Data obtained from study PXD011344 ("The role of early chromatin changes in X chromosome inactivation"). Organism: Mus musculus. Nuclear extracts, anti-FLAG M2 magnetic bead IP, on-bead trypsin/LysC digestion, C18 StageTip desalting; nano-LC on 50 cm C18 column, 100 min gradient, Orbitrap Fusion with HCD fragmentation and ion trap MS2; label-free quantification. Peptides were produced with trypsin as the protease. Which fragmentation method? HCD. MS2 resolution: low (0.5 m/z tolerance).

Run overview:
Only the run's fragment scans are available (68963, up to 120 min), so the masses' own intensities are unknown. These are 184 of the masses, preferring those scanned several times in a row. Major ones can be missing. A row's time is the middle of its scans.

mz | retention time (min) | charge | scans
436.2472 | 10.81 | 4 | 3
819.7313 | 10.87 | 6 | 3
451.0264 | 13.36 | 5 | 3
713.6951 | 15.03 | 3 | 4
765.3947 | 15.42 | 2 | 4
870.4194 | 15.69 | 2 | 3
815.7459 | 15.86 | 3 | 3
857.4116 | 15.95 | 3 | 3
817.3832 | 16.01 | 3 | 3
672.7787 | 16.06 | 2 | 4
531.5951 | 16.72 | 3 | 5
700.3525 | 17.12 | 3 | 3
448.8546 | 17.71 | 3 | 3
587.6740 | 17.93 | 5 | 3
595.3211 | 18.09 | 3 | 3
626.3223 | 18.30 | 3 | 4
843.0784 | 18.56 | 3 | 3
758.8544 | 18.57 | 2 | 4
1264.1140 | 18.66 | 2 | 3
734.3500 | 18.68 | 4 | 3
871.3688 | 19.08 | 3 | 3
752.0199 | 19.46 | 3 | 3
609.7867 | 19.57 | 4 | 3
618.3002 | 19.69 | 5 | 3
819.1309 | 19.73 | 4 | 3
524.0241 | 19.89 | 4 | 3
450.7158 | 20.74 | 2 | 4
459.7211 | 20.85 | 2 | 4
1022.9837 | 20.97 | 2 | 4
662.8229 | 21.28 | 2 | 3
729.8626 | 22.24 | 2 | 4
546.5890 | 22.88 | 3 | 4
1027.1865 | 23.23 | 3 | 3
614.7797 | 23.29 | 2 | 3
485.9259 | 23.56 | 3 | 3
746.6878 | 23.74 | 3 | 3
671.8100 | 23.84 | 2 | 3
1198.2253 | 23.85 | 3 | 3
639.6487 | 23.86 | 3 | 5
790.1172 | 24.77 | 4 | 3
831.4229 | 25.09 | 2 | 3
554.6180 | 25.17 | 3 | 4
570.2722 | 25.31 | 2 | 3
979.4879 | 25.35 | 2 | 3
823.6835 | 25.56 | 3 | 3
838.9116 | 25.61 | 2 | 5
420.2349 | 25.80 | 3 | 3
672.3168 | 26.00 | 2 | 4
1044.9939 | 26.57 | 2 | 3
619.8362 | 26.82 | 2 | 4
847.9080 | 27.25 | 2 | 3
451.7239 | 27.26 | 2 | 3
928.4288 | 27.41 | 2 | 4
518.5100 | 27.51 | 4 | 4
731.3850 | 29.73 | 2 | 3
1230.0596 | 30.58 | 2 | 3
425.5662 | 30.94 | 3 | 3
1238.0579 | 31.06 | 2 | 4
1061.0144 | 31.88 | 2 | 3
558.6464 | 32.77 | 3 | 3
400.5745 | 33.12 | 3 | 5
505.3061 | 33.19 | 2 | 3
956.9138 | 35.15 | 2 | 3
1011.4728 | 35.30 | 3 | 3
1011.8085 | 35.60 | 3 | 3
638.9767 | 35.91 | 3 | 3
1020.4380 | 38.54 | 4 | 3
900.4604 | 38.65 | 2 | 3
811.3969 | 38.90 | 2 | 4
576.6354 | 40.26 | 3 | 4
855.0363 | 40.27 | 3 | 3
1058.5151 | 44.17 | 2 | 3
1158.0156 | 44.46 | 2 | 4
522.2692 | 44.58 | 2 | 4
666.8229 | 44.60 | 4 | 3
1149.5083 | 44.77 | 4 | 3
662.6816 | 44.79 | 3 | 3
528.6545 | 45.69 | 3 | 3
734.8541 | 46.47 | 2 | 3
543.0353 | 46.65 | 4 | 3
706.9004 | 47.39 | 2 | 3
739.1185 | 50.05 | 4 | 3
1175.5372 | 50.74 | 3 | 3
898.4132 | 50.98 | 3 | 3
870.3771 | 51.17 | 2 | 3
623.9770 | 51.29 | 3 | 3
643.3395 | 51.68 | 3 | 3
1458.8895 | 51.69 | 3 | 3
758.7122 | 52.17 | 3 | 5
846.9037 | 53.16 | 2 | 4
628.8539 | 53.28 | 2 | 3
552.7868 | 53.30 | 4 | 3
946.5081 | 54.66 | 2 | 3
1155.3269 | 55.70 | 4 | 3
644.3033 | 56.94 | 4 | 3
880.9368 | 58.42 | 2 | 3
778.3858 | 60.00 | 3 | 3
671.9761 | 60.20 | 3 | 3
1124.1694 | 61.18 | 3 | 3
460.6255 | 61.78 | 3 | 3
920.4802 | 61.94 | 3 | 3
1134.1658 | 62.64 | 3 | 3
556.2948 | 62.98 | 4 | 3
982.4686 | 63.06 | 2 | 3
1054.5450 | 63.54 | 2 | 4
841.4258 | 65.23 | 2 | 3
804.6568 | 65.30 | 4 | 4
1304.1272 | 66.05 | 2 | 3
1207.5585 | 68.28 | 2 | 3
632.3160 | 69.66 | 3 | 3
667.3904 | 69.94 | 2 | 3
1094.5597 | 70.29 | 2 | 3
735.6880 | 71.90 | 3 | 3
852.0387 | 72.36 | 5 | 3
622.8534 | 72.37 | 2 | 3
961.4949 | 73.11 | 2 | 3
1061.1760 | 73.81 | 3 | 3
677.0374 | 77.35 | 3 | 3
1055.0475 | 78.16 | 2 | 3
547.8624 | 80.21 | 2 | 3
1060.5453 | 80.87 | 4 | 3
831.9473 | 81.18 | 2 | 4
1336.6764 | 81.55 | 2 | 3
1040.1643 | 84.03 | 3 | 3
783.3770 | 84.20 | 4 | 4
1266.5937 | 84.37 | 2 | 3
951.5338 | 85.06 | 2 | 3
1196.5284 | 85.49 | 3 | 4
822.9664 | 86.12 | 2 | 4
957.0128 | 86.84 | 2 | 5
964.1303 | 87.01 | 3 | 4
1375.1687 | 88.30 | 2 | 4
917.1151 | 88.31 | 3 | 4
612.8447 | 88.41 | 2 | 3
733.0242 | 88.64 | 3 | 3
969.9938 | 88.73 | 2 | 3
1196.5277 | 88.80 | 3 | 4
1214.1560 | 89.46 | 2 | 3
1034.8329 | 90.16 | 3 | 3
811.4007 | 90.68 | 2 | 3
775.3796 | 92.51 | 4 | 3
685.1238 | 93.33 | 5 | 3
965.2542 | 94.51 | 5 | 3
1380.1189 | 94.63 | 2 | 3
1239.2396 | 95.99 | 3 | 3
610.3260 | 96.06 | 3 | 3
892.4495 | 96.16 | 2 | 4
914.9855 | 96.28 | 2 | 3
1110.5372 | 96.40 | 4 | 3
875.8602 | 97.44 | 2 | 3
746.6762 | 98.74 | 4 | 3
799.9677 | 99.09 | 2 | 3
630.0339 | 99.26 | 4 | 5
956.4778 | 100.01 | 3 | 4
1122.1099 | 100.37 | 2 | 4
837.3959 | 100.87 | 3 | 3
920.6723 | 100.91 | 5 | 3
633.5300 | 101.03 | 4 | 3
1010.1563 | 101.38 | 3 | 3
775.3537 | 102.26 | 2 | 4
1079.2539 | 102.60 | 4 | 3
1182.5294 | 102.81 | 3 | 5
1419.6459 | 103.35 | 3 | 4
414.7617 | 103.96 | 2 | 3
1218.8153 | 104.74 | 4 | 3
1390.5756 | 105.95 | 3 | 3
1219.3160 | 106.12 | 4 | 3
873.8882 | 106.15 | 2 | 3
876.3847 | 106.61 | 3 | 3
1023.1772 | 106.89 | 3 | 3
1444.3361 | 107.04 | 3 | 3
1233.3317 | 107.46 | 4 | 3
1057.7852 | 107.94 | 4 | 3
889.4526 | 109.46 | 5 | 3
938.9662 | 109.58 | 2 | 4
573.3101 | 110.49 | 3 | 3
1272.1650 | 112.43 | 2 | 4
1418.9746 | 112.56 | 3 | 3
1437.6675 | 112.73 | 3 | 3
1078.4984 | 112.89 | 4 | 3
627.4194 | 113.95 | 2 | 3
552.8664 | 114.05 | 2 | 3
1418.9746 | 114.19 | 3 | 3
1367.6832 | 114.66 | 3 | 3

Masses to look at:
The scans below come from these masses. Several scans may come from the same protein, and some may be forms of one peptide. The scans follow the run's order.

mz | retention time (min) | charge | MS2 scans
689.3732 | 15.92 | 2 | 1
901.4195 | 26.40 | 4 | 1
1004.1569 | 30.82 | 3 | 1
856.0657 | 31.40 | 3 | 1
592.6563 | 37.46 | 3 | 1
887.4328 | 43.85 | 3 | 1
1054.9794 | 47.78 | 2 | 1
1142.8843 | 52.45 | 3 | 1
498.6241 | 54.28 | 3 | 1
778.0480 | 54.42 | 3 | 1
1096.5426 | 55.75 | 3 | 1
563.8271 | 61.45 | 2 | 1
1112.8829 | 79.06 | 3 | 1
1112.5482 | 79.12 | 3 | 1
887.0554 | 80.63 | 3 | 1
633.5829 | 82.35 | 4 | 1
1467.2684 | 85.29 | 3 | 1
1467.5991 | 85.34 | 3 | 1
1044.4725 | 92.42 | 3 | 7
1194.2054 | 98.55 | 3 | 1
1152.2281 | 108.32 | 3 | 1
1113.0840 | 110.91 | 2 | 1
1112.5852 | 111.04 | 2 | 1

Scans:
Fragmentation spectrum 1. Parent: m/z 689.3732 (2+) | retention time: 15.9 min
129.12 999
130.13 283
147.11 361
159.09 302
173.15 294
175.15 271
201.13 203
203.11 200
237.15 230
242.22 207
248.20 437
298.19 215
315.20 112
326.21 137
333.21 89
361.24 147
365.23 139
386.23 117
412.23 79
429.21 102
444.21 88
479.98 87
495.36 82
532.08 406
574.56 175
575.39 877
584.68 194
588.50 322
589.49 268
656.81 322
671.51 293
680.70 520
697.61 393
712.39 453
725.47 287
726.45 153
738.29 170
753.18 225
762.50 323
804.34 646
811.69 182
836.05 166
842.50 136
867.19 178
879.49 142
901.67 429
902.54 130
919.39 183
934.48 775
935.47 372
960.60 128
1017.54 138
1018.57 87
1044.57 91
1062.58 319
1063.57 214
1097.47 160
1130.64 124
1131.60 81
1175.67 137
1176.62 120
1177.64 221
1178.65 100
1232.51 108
Annotation: y1 147.11, y2 248.20, y3 361.24, y6 762.50, y8 934.48, y9 1062.58, y9++ 532.08, y10 1175.67, y10++ 588.50, b2 203.11, b4 444.21, b9 1017.54, b10 1130.64, y1-H2O 129.12, y9-H2O 1044.57, b3-H2O 298.19, a2 175.15, parent-H2O++ 680.70, imm W 159.09, y8 M+1 935.47, b9 M+1 1018.57, y9 M+1 1063.57, b10 M+1 1131.60, y10 M+1 1176.62
ID: TTLKGDQSWITK
Estimated confidence: near certain, 99%
Close rivals: -

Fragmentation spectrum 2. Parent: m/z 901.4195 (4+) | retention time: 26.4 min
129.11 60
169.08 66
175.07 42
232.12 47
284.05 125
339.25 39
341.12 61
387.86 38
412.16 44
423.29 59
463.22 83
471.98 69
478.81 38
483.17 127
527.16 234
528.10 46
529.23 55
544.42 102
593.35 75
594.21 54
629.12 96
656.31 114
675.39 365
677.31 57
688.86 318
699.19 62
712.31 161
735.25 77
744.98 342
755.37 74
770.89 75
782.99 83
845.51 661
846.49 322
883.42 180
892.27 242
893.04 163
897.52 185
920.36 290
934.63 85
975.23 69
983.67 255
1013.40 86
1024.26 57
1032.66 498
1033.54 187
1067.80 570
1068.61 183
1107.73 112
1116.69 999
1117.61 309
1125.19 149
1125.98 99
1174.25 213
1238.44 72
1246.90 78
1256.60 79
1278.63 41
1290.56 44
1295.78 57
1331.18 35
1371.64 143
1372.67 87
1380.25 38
Annotation: y1 175.07, y2 232.12, y5 544.42, y8 897.52, y17++ 934.63, y19++ 1032.66, y19+++ 688.86, y21++ 1116.69, y21+++ 744.98, y22++ 1174.25, y22+++ 782.99, y27+++ 920.36, b5 483.17, b7 677.31, b7++ 339.25, b8++ 387.86, b9 845.51, b9++ 423.29, b10++ 471.98, b11 1013.40, b13++ 593.35, b14 1256.60, b14++ 629.12, b15 1371.64, y5-NH3 527.16, y21-H2O++ 1107.73, y25-H3PO4++ 1246.90, y18+++ or y19-H3PO4+++ 656.31, y21-H3PO4+++ or y20+++ 712.31, y19-H3PO4++ or y18++ 983.67, y20++ or y21-H3PO4++ 1067.80, y22-H3PO4++ or y33+++ 1125.19, y5-NH3 M+1 528.10, b9 M+1 846.49, b15 M+1 1372.67
ID: ASAPRPPPAPADGADPAPVEESEARPDGEGS[Phospho]PSKGR
Estimated confidence: likely, 75%
Close rivals: ASAPRPPPAPADGADPAPVEES[Phospho]EARPDGEGSPSKGR - long shot, 10%
Too few site-determining ions to place the modification firmly.

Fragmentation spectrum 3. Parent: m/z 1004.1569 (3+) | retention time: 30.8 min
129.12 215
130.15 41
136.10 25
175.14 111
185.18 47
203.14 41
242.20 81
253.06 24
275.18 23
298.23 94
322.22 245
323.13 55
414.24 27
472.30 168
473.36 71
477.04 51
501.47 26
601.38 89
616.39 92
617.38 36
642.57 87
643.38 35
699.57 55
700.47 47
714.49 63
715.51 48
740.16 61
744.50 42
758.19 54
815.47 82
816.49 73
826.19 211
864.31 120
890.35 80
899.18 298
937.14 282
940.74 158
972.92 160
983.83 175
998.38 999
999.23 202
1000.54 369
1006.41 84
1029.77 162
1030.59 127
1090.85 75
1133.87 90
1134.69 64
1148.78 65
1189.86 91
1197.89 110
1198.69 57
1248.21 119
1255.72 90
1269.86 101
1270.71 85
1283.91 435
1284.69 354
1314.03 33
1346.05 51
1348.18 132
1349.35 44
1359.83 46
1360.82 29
Annotation: none
ID: no peptide assigned

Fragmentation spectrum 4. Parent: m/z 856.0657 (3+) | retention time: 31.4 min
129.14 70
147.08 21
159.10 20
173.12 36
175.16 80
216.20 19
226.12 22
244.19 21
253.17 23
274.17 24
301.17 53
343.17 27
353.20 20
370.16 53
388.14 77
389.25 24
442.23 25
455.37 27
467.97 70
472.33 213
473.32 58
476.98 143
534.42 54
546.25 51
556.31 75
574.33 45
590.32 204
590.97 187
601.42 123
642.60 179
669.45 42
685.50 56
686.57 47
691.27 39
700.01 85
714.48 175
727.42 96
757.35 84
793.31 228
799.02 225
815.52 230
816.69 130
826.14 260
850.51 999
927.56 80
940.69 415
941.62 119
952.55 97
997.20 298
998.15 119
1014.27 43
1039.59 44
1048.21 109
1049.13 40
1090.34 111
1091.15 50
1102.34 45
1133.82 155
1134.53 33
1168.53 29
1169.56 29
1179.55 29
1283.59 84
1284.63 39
Annotation: y1 175.16, y4 472.33, y5 601.42, y6 714.48, y7 815.52, y8 952.55, y8++ 476.98, y9++ 534.42, y12++ 700.01, y13++ 757.35, y14++ 826.14, y16++ 940.69, y17++ 997.20, y18++ 1090.34, y18+++ 727.42, y19++ 1133.82, b2 173.12, b3 301.17, b4 388.14, b5 574.33, b10 1168.53, b18++ 1048.21, y2-H2O 244.19, y4-NH3 455.37, y10-NH3 1179.55, b4-H2O 370.16, b5-H2O 556.31, a5 546.25, y11++ or b11++ 642.60, b14-H2O++ or y20+++ 799.02, b11 or y11 1283.59, parent-H2O+++ 850.51, imm W 159.10, b4 M+1 389.25, y4 M+1 473.32, y7 M+1 816.69
ID: GDQSWITKHDDSEDHTIEPLSR
Estimated confidence: near certain, 99%
Close rivals: -

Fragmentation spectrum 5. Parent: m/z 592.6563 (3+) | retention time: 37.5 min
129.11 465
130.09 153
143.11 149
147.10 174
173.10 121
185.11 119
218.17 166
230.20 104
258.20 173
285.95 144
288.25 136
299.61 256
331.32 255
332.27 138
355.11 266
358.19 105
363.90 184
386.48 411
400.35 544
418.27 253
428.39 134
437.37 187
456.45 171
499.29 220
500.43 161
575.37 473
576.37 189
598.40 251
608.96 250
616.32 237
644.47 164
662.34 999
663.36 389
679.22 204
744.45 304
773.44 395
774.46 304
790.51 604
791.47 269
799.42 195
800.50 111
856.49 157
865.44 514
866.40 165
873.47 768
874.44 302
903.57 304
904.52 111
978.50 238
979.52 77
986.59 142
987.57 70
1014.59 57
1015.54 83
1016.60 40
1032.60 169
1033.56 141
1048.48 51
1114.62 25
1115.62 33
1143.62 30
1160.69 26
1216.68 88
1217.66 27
Annotation: y1 147.10, y2 218.17, y3 331.32, y5 575.37, y5++ 288.25, y6 662.34, y7 790.51, y8 903.57, y9 1032.60, y10 1160.69, b2 230.20, b4 418.27, b5++ 258.20, b6 616.32, b7 744.45, b8 873.47, b8++ 437.37, b9 986.59, b10 1114.62, y1-H2O 129.11, y6-H2O 644.47, y9-H2O 1014.59, y9-NH3 1015.54, y10-NH3 1143.62, b4-H2O 400.35, b6-H2O 598.40, b8-NH3 856.49, b8-H2O++ 428.39, y7-NH3 or y14++ 773.44, y5 M+1 576.37, y6 M+1 663.36, y7 M+1 791.47, b8 M+1 874.44, y8 M+1 904.52, b9 M+1 987.57, y9-NH3 M+1 1016.60, y9 M+1 1033.56
ID: KTTSPTQELQSPFLAK
Estimated confidence: near certain, 99%
Close rivals: -

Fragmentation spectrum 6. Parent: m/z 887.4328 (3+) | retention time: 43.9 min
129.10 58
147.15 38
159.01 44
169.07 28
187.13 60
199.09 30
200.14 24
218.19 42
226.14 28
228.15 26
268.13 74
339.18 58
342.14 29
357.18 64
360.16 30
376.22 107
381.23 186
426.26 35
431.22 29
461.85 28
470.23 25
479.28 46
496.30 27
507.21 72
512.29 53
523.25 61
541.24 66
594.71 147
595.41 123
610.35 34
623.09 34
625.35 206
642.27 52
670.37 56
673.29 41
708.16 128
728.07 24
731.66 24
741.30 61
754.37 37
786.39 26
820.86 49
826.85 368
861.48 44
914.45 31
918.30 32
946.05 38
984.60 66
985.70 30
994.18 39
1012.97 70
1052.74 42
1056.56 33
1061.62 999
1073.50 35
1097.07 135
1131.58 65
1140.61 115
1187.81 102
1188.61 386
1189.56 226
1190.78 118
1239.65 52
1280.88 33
Annotation: y1 147.15, y7 861.48, y10 1188.61, y10++ 594.71, y12++ 708.16, y17++ 994.18, y21++ 1187.81, y23++ 1280.88, b2 187.13, b7 673.29, b11 1131.58, y9-H2O 1073.50, b2-H2O 169.07, b3-H2O 268.13, b6-NH3 541.24, y10 M+1 1189.56
ID: VSVNGTDQSENINIPDDTEDLKQK picked at isotope +1
Estimated confidence: very likely, 85%
Close rivals: -

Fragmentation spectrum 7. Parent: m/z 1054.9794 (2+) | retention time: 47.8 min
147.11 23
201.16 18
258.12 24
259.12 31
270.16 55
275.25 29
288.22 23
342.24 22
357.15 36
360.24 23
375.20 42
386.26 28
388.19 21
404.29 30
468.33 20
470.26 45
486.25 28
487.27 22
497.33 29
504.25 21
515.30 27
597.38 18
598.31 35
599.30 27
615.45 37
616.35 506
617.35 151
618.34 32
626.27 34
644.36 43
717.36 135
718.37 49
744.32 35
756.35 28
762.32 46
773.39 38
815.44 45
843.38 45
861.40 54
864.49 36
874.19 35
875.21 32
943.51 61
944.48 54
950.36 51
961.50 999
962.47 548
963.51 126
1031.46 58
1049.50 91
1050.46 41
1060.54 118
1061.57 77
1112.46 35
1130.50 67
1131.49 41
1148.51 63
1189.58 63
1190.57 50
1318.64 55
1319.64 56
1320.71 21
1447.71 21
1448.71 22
Annotation: y2 275.25, y5 616.35, y6 717.36, y7 864.49, y8 961.50, y9 1060.54, y10 1189.58, y11 1318.64, y12 1447.71, b3 288.22, b4 375.20, b10 1049.50, b11 1148.51, y2-NH3 258.12, y3-H2O 386.26, y5-H2O 598.31, y8-H2O 943.51, b3-H2O 270.16, b4-H2O 357.15, b6-H2O 515.30, b7-H2O 644.36, b8-H2O 773.39, b10-H2O 1031.46, b11-H2O 1130.50, y5 M+1 617.35, y6 M+1 718.37, y8 M+1 962.47, b10 M+1 1050.46, y9 M+1 1061.57, b11-H2O M+1 1131.49, y10 M+1 1190.57, y11 M+1 1319.64, y12 M+1 1448.71
ID: SSISGTEEEEVPFTPDEQK
Estimated confidence: near certain, 99%
Close rivals: -

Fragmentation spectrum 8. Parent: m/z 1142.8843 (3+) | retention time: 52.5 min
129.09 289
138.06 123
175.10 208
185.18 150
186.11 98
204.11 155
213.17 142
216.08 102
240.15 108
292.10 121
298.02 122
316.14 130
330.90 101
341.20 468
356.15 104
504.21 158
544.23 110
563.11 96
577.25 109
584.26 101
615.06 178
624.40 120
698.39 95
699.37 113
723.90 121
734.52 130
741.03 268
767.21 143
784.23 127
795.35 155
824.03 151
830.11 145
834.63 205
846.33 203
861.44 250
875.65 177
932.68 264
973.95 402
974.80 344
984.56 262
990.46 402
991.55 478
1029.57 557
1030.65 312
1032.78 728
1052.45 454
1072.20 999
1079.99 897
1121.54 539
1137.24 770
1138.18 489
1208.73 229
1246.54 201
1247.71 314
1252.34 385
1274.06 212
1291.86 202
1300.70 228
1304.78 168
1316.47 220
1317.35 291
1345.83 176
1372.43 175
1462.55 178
Annotation: y1 175.10, y6 698.39, y7 861.44, y8 990.46, y10 1246.54, y11 1345.83, y12++ 723.90, y19++ 1079.99, y23++ 1316.47, y26+++ 1029.57, y27+++ 1072.20, b2 213.17, b3 341.20, b4 504.21, b6 795.35, a2 185.18
ID: VLQYYQESEKPEELGSVTVQKEYSSSFDR picked at isotope +1
Estimated confidence: toss-up, 40%
Close rivals: VLQYYQESEKPEELGSVTVQ[Deamidated]KEYSSSFDR - long shot, 20%
Deamidation and a 13C precursor both add about 1 Da.

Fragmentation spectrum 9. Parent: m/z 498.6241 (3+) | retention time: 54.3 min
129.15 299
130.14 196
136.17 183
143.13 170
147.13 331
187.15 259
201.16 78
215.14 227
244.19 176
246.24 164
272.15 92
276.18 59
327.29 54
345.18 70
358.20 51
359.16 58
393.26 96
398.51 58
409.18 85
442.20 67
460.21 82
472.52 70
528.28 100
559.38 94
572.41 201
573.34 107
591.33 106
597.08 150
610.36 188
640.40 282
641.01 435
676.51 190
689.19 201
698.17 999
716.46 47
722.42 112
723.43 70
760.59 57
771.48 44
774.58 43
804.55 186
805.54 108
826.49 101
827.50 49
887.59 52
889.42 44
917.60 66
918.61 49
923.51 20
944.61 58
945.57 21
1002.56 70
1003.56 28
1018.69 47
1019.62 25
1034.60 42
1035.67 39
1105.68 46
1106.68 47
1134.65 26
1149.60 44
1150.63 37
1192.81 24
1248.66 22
Annotation: y1 147.13, y2 246.24, y3 393.26, y6 676.51, y7 804.55, y8 917.60, y9 1018.69, y10 1105.68, y11 1192.81, y11++ 597.08, y12++ 640.40, y13++ 698.17, b2 215.14, b12 1248.66, y1-H2O 129.15, a2 187.15, y7 M+1 805.54, y8 M+1 918.61, y9 M+1 1019.62
ID: VDSSSTIKGILFVK
Estimated confidence: near certain, 99%
Close rivals: -

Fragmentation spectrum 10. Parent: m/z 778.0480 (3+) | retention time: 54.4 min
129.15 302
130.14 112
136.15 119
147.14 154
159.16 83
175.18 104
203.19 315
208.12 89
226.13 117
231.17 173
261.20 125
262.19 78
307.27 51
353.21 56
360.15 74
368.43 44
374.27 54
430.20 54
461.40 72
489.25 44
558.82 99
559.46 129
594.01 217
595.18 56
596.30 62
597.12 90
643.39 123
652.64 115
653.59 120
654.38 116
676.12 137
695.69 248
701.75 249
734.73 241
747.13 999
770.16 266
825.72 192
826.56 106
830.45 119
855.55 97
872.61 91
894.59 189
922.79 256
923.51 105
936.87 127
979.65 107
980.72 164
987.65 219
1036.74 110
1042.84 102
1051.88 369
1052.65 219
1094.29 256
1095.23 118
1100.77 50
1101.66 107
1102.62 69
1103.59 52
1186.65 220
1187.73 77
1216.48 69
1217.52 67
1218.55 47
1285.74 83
Annotation: y1 147.14, y2 261.20, y3 374.27, y4 461.40, y10++ 558.82, y15++ 825.72, y17++ 922.79, y19++ 1051.88, y19+++ 701.75, y20+++ 734.73, b2 231.17, b3 360.15, b4 489.25, b7 830.45, b11 1216.48, b17++ 936.87, b19++ 1036.74, y1-H2O 129.15, a2 203.19, b11 M+1 1217.52
ID: MVEEGHFAAEDIASRVESLNK
Estimated confidence: near certain, 99%
Close rivals: -

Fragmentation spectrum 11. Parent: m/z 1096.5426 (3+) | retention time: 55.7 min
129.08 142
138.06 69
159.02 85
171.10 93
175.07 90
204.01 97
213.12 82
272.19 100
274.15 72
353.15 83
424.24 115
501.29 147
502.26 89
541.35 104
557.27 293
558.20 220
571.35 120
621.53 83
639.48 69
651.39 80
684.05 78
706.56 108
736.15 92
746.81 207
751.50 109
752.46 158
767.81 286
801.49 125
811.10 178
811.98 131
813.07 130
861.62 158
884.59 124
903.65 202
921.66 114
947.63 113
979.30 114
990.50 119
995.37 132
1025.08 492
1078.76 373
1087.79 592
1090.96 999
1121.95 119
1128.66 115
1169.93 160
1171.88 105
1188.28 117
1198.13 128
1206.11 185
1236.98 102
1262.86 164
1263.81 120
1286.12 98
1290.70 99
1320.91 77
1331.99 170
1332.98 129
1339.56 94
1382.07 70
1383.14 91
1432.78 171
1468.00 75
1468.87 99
Annotation: y1 175.07, y8 990.50, y19++ 1169.93, y20++ 1206.11, y21++ 1262.86, y23++ 1382.07, y23+++ 921.66, y25++ 1468.00, b3 353.15, b4 424.24, b12 1339.56, y4-H2O 501.29, b22+++ or y7 861.62
ID: NTHATTHNAYDLEVIDIFKIEREGESQR picked at isotope +1
Estimated confidence: likely, 80%
Close rivals: -

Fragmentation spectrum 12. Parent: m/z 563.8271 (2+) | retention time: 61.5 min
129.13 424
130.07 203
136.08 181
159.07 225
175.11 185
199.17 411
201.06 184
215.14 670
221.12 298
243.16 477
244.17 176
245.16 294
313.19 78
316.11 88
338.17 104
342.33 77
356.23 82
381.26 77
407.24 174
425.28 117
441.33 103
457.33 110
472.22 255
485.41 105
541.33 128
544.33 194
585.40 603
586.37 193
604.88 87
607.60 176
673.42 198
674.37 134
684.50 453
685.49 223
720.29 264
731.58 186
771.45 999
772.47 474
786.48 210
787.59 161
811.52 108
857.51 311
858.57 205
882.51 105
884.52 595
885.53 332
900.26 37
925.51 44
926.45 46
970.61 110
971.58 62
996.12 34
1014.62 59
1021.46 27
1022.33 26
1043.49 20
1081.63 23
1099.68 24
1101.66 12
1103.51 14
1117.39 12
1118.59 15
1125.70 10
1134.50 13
Annotation: y2 245.16, y3 316.11, y4 472.22, y5 585.40, y6 684.50, y7 771.45, y8 884.52, b2 243.16, b3 356.23, b7 811.52, b8 882.51, b3-H2O 338.17, b4-H2O 425.28, a2 215.14, y5 M+1 586.37, y6 M+1 685.49, y7 M+1 772.47, y8 M+1 885.53
ID: ELLSVLRAPE
Estimated confidence: near certain, 99%
Close rivals: -

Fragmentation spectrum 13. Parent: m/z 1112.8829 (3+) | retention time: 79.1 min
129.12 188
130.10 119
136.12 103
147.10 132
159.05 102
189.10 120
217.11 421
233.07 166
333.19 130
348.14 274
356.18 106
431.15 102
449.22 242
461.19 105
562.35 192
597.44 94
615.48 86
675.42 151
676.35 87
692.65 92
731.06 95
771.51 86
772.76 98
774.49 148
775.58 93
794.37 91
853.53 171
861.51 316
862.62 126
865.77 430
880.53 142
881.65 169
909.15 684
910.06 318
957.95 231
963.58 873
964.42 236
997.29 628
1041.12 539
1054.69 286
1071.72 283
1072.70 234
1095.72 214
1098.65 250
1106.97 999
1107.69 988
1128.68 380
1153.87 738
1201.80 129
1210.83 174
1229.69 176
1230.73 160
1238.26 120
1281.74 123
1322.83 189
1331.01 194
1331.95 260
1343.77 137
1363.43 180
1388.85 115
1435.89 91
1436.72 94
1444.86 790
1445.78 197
Annotation: y1 147.10, y3 333.19, y4 461.19, y5 562.35, y6 675.42, y7 774.49, y8 861.51, y10 1071.72, y11 1128.68, y12 1229.69, y12++ 615.48, y13 1343.77, y25+++ 963.58, b2 217.11, b3 348.14, b4 449.22, b13++ 794.37, b21++ 1238.26, b22++ 1281.74, y1-H2O 129.12, b4-H2O 431.15, b18-H2O++ 1095.72, a2 189.10, b16++ or y26+++ 997.29, b23++ or y23++ 1331.01, y6 M+1 676.35, y7 M+1 775.58, y8 M+1 862.62, y10 M+1 1072.70, y12 M+1 1230.73
ID: SEMTPEELQKREEEEFNTGPLSVLTQSVK picked at isotope +1
Estimated confidence: very likely, 85%
Close rivals: -

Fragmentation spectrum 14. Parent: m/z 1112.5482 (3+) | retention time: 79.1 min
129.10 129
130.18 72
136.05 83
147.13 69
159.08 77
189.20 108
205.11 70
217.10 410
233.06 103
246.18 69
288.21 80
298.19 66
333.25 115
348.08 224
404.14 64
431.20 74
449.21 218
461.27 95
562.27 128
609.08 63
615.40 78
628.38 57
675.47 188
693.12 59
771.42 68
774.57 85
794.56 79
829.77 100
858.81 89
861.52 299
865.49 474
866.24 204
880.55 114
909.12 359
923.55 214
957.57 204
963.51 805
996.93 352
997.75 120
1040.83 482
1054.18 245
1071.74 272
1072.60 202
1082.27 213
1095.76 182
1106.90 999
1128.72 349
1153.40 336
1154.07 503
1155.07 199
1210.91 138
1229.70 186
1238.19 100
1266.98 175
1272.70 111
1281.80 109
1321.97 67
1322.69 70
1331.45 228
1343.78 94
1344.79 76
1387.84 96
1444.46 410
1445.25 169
Annotation: y1 147.13, y2 246.18, y3 333.25, y4 461.27, y5 562.27, y6 675.47, y7 774.57, y8 861.52, y10 1071.74, y11 1128.72, y12 1229.70, y12++ 615.40, y13 1343.78, y19++ 1082.27, y22++ 1266.98, y25++ 1444.46, y25+++ 963.51, y27+++ 1040.83, b2 217.10, b3 348.08, b4 449.21, b13++ 794.56, b14++ 858.81, b15++ 923.55, b16++ 996.93, b17++ 1054.18, b21++ 1238.19, b22++ 1281.80, b24++ 1387.84, y1-H2O 129.10, y9-NH3 957.57, y16-H2O++ 866.24, b18-H2O++ 1095.76, b22-H2O++ 1272.70, a2 189.20, y23++ or b23++ 1331.45, parent-H2O+++ 1106.90, y10 M+1 1072.60, y13 M+1 1344.79
ID: SEMTPEELQKREEEEFNTGPLSVLTQSVK
Estimated confidence: near certain, 99%
Close rivals: -

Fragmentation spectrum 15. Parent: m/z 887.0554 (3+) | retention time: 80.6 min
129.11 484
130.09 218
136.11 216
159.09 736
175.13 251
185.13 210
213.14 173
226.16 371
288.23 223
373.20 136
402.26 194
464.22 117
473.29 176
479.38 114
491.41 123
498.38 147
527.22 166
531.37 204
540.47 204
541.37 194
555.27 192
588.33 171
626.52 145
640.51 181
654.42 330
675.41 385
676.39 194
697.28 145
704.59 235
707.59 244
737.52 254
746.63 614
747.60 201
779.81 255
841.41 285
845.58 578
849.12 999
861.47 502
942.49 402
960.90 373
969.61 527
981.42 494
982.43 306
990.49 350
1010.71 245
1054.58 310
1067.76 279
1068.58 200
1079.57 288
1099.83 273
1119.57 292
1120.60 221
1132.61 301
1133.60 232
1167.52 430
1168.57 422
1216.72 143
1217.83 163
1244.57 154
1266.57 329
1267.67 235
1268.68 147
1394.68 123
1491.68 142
Annotation: y1 175.13, y3 402.26, y5 588.33, y6 675.41, y7 861.47, y8 990.49, y9 1119.57, y10 1266.57, y11 1394.68, y12 1491.68, y12++ 746.63, b13++ 697.28, y12-H2O++ or b8 737.52, imm W 159.09, y6 M+1 676.39, y9 M+1 1120.60, y10 M+1 1267.67
ID: AN[Deamidated]HGPGMAMNWPQFEEWSADLNR
Estimated confidence: likely, 65%
Close rivals: ANHGPGMAMN[Deamidated]WPQFEEWSADLNR - long shot, 10%; ANHGPGMAMNWPQFEEWSADLNR picked at isotope +1 - long shot, 5%

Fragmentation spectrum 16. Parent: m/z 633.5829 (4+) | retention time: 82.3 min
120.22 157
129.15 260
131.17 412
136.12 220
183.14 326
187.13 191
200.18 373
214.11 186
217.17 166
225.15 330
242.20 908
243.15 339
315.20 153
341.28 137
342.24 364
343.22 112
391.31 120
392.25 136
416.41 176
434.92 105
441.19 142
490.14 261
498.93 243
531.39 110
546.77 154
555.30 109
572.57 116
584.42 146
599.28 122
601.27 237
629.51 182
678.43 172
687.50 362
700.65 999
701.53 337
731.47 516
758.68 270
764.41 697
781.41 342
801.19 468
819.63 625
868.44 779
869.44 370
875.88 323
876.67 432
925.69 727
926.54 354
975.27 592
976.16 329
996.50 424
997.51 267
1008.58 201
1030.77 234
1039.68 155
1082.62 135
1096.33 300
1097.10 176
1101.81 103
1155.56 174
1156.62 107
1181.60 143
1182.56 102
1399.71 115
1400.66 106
Annotation: y3 416.41, y4 531.39, y5 678.43, y6 781.41, y7 868.44, y7++ 434.92, y8 996.50, y8++ 498.93, y13++ 819.63, y14+++ 584.42, y15++ 925.69, y16++ 975.27, y18++ 1096.33, b2 242.20, b3 341.28, y1-H2O 129.15, b2-NH3 225.15, a2 214.11, y6++ or b7++ 391.31, a5 or y9++ 555.30, y14++ or b15++ 875.88, imm F 120.22, y7 M+1 869.44, y8 M+1 997.51
ID: LQVNQVVIHEDFIQSCFDRLK
Estimated confidence: near certain, 99%
Close rivals: -

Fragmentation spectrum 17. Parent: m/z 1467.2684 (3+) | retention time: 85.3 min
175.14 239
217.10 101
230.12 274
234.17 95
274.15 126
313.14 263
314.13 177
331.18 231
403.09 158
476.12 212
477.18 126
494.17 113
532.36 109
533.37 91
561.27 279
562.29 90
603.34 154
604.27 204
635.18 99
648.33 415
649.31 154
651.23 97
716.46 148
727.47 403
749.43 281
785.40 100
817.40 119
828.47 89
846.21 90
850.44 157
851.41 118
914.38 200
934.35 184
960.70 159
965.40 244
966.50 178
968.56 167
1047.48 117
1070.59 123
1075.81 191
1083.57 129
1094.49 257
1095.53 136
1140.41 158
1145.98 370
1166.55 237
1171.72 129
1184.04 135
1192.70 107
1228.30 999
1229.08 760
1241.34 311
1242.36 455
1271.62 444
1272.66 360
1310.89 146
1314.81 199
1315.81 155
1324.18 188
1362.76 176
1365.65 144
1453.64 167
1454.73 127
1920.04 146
Annotation: y1 175.14, y2 274.15, y3 403.09, y5 561.27, y6 648.33, y7 749.43, y8 850.44, y10 1094.49, y13 1453.64, y13++ 727.47, b2 230.12, b3 331.18, b4 494.17, b3-H2O 313.14, b4-H2O 476.12, y9 or a8 965.40, y5 M+1 562.29, y6 M+1 649.31, y10 M+1 1095.53, y13 M+1 1454.73
ID: TQTYPTDWSDDESNNPFSSTDANGDSNPFDEDTTSGTEVR
Estimated confidence: very likely, 90%
Close rivals: -

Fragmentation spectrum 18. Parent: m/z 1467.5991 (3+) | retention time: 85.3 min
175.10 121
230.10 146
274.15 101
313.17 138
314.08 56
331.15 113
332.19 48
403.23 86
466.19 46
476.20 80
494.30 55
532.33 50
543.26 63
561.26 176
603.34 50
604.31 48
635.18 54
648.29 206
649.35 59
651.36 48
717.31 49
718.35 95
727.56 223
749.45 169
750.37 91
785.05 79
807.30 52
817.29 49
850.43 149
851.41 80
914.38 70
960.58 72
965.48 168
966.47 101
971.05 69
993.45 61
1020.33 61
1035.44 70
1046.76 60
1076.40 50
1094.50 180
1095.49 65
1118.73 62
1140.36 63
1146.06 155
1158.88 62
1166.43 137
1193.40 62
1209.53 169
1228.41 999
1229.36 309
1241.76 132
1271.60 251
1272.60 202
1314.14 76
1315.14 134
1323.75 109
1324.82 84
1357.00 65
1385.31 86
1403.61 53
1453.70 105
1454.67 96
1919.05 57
Annotation: y1 175.10, y2 274.15, y3 403.23, y5 561.26, y6 648.29, y7 749.45, y8 850.43, y9 965.48, y10 1094.50, y11 1209.53, y13 1453.70, y13++ 727.56, y17++ 914.38, y18++ 971.05, y25++ 1323.75, b2 230.10, b3 331.15, b4 494.30, b7 807.30, b8 993.45, y5-H2O 543.26, y10-H2O 1076.40, b3-H2O 313.17, b4-H2O 476.20, a4 466.19, y6 M+1 649.35, y7 M+1 750.37, y8 M+1 851.41, y9 M+1 966.47, y10 M+1 1095.49, y13 M+1 1454.67
ID: TQTYPTDWSDDESNNPFSSTDANGDSNPFDEDTTSGTEVR picked at isotope +1
Estimated confidence: likely, 75%
Close rivals: TQTYPTDWSDDESNNPFSSTDAN[Deamidated]GDSNPFDEDTTSGTEVR - long shot, 5%

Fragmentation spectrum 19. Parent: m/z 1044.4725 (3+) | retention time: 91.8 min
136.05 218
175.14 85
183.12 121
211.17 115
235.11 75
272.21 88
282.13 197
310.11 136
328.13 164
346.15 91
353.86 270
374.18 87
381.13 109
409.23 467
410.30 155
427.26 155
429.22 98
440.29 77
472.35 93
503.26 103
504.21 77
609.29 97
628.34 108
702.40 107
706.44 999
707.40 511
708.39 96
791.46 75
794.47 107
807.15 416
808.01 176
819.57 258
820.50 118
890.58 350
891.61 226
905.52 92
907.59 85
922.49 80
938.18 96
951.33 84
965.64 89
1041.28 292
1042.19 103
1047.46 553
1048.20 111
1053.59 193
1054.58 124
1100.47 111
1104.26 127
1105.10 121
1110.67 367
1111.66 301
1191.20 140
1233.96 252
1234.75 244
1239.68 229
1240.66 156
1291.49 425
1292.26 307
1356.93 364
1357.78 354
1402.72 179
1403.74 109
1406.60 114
Annotation: none
ID: no reliable match

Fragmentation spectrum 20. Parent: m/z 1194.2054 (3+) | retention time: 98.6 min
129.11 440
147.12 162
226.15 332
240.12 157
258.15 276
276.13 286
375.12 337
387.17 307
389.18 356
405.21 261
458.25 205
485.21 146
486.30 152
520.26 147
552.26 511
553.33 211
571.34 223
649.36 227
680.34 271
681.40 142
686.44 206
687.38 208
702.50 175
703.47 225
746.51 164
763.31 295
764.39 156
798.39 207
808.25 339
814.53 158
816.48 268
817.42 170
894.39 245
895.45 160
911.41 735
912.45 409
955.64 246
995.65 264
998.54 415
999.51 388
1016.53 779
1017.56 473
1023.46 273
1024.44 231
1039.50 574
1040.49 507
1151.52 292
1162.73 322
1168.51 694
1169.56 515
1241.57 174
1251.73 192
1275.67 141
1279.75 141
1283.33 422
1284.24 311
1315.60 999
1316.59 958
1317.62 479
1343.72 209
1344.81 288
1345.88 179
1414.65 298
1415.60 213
Annotation: y1 147.12, y2 276.13, y3 405.21, y4 552.26, y5 680.34, y6 808.25, y7 911.41, y8 1039.50, y8++ 520.26, y9 1168.51, y10 1315.60, y11 1414.65, y16++ 1023.46, y20++ 1283.33, b4 458.25, b5 571.34, b6 686.44, b7 814.53, b9 1016.53, b11 1241.57, b16++ 955.64, y1-H2O 129.11, y2-H2O 258.15, y3-H2O 387.17, y7-NH3 894.39, y9-NH3 1151.52, b9-H2O 998.54, y5 M+1 681.40, y7-NH3 M+1 895.45, y7 M+1 912.45, b9 M+1 1017.56, y9 M+1 1169.56, y10 M+1 1316.59, y11 M+1 1415.60
ID: SLKELDQTTPQYMENMEQVFEQCQQFEEK
Estimated confidence: near certain, 99%
Close rivals: -

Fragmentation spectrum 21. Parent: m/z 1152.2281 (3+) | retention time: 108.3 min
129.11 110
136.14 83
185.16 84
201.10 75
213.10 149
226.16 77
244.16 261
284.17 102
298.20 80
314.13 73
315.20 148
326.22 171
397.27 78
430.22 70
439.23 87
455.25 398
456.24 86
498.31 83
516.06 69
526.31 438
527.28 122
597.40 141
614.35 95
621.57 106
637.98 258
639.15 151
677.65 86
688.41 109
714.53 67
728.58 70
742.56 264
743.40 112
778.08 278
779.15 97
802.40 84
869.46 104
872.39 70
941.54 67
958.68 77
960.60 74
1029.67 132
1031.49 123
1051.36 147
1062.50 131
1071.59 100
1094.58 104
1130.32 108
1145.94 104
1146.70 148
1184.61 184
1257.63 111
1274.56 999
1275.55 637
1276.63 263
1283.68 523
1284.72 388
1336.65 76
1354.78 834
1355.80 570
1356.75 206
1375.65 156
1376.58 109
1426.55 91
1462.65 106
Annotation: y2 244.16, y3 315.20, y6 614.35, y7 743.40, y8 872.39, y10 1062.50, y12 1274.56, y12++ 637.98, y13 1375.65, y13++ 688.41, y14 1462.65, y20++ 1051.36, b3 326.22, b10 1071.59, b11 1184.61, b12 1283.68, b13 1354.78, y1-H2O 129.11, y2-H2O 226.16, y6-NH3 597.40, b13-H2O 1336.65, a3 or y3-NH3 298.20, y12 M+1 1275.55, b12 M+1 1284.72, b13 M+1 1355.80, y13 M+1 1376.58
ID: [Gln->pyro-Glu]-QITPPTAELHLVAPDLEALSTPDSCEENNAAPK
Estimated confidence: very likely, 90%
Close rivals: -

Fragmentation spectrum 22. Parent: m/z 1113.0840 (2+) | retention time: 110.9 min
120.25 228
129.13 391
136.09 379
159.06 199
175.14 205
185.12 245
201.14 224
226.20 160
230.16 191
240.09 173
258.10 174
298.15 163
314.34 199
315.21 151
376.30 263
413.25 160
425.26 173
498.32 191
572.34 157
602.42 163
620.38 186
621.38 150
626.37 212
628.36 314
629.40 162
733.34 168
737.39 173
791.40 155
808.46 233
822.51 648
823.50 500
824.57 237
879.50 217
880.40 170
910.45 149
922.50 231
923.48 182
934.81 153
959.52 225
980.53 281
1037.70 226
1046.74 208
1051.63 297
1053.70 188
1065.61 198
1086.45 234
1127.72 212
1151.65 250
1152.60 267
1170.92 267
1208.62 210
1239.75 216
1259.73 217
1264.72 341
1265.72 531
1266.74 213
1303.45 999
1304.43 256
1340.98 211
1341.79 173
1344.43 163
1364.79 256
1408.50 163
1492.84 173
Annotation: y4 498.32, y7 823.50, y8 922.50, y9 1037.70, y10 1152.60, y11 1265.72, y12 1364.79, y14 1492.84, b2 201.14, b5 620.38, b6 733.34, y1-H2O 129.13, b5-H2O 602.42, imm F 120.25, imm Y 136.09, y7 M+1 824.57, y11 M+1 1266.74
ID: ISYQQLGAVLDDVPVQ[Deamidated]GFFK
Estimated confidence: likely, 65%
Close rivals: -

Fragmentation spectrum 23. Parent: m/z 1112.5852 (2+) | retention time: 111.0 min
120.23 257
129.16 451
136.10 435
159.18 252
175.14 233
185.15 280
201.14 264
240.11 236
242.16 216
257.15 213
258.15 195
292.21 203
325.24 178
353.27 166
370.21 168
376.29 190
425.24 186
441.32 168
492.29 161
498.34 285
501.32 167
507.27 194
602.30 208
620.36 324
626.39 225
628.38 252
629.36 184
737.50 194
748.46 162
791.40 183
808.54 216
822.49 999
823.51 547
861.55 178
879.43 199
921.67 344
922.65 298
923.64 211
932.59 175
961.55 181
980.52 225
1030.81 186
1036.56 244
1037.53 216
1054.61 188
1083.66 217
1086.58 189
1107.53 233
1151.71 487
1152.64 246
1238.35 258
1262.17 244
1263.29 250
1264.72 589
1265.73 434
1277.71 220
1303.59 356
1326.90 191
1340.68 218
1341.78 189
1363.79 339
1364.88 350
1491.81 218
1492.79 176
Annotation: y3 441.32, y4 498.34, y5 626.39, y7 822.49, y8 921.67, y9 1036.56, y10 1151.71, y11 1264.72, y12 1363.79, y14 1491.81, b2 201.14, b4 492.29, b5 620.36, b8 861.55, b12 1303.59, y1-H2O 129.16, b5-H2O 602.30, a9 932.59, imm F 120.23, imm Y 136.10, y7 M+1 823.51, y10 M+1 1152.64, y11 M+1 1265.73, y12 M+1 1364.88, y14 M+1 1492.79
ID: ISYQQLGAVLDDVPVQGFFK
Estimated confidence: near certain, 99%
Close rivals: -

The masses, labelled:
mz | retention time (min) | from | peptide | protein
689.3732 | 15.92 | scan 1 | TTLKGDQSWITK | Zfp185
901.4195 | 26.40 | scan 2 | ASAPRPPPAPADGADPAPVEESEARPDGEGS[Phospho]PSKGR (site uncertain) | Bcr
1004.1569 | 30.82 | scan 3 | unlabelled | -
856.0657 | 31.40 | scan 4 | GDQSWITKHDDSEDHTIEPLSR | Zfp185
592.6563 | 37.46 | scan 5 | KTTSPTQELQSPFLAK | a variant or close relative of Zfp185
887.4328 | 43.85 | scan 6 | VSVNGTDQSENINIPDDTEDLKQK picked at isotope +1 | Cdk5rap2
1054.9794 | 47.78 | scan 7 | SSISGTEEEEVPFTPDEQK | Zfp185
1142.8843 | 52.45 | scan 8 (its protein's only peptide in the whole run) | VLQYYQESEKPEELGSVTVQKEYSSSFDR picked at isotope +1 (only a guess) | Mtch2, if the peptide is right (rests on one peptide)
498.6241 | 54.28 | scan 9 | VDSSSTIKGILFVK | Zfp185
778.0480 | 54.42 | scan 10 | MVEEGHFAAEDIASRVESLNK | Spta1
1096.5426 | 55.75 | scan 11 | NTHATTHNAYDLEVIDIFKIEREGESQR picked at isotope +1 (uncertain) | Parp1, if the peptide is right
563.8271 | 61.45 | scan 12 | ELLSVLRAPE | Pmf1
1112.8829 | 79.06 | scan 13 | SEMTPEELQKREEEEFNTGPLSVLTQSVK picked at isotope +1 | Snrpd2
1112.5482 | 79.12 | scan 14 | SEMTPEELQKREEEEFNTGPLSVLTQSVK | Snrpd2
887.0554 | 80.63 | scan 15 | AN[Deamidated]HGPGMAMNWPQFEEWSADLNR (modification uncertain) | Pacsin2
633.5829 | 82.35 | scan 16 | LQVNQVVIHEDFIQSCFDRLK | Usp9x
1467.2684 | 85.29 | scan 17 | TQTYPTDWSDDESNNPFSSTDANGDSNPFDEDTTSGTEVR | Pacsin2
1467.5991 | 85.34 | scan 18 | TQTYPTDWSDDESNNPFSSTDANGDSNPFDEDTTSGTEVR picked at isotope +1 (uncertain) | Pacsin2, if the peptide is right
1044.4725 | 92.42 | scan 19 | unlabelled | -
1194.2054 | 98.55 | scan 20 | SLKELDQTTPQYMENMEQVFEQCQQFEEK | Pacsin2
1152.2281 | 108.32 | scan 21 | [Gln->pyro-Glu]-QITPPTAELHLVAPDLEALSTPDSCEENNAAPK | Zfp185
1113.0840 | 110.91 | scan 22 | ISYQQLGAVLDDVPVQ[Deamidated]GFFK (uncertain) | Pdcd11, if the peptide is right
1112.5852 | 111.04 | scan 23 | ISYQQLGAVLDDVPVQGFFK | Pdcd11

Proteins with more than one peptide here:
- Scans 1, 4, 5, 7, 9 and 21: 6 peptides of Zinc finger protein 185 (Zfp185, G5E8W8) or of its close relatives.
- Scans 15, 17 and 20: 3 peptides of Protein kinase C and casein kinase substrate in neurons protein 2 (Pacsin2, Q9WVE8). These scans cover residues 211-239, 288-310 and 391-430 of its 486 residues. Scan 18 may belong here too.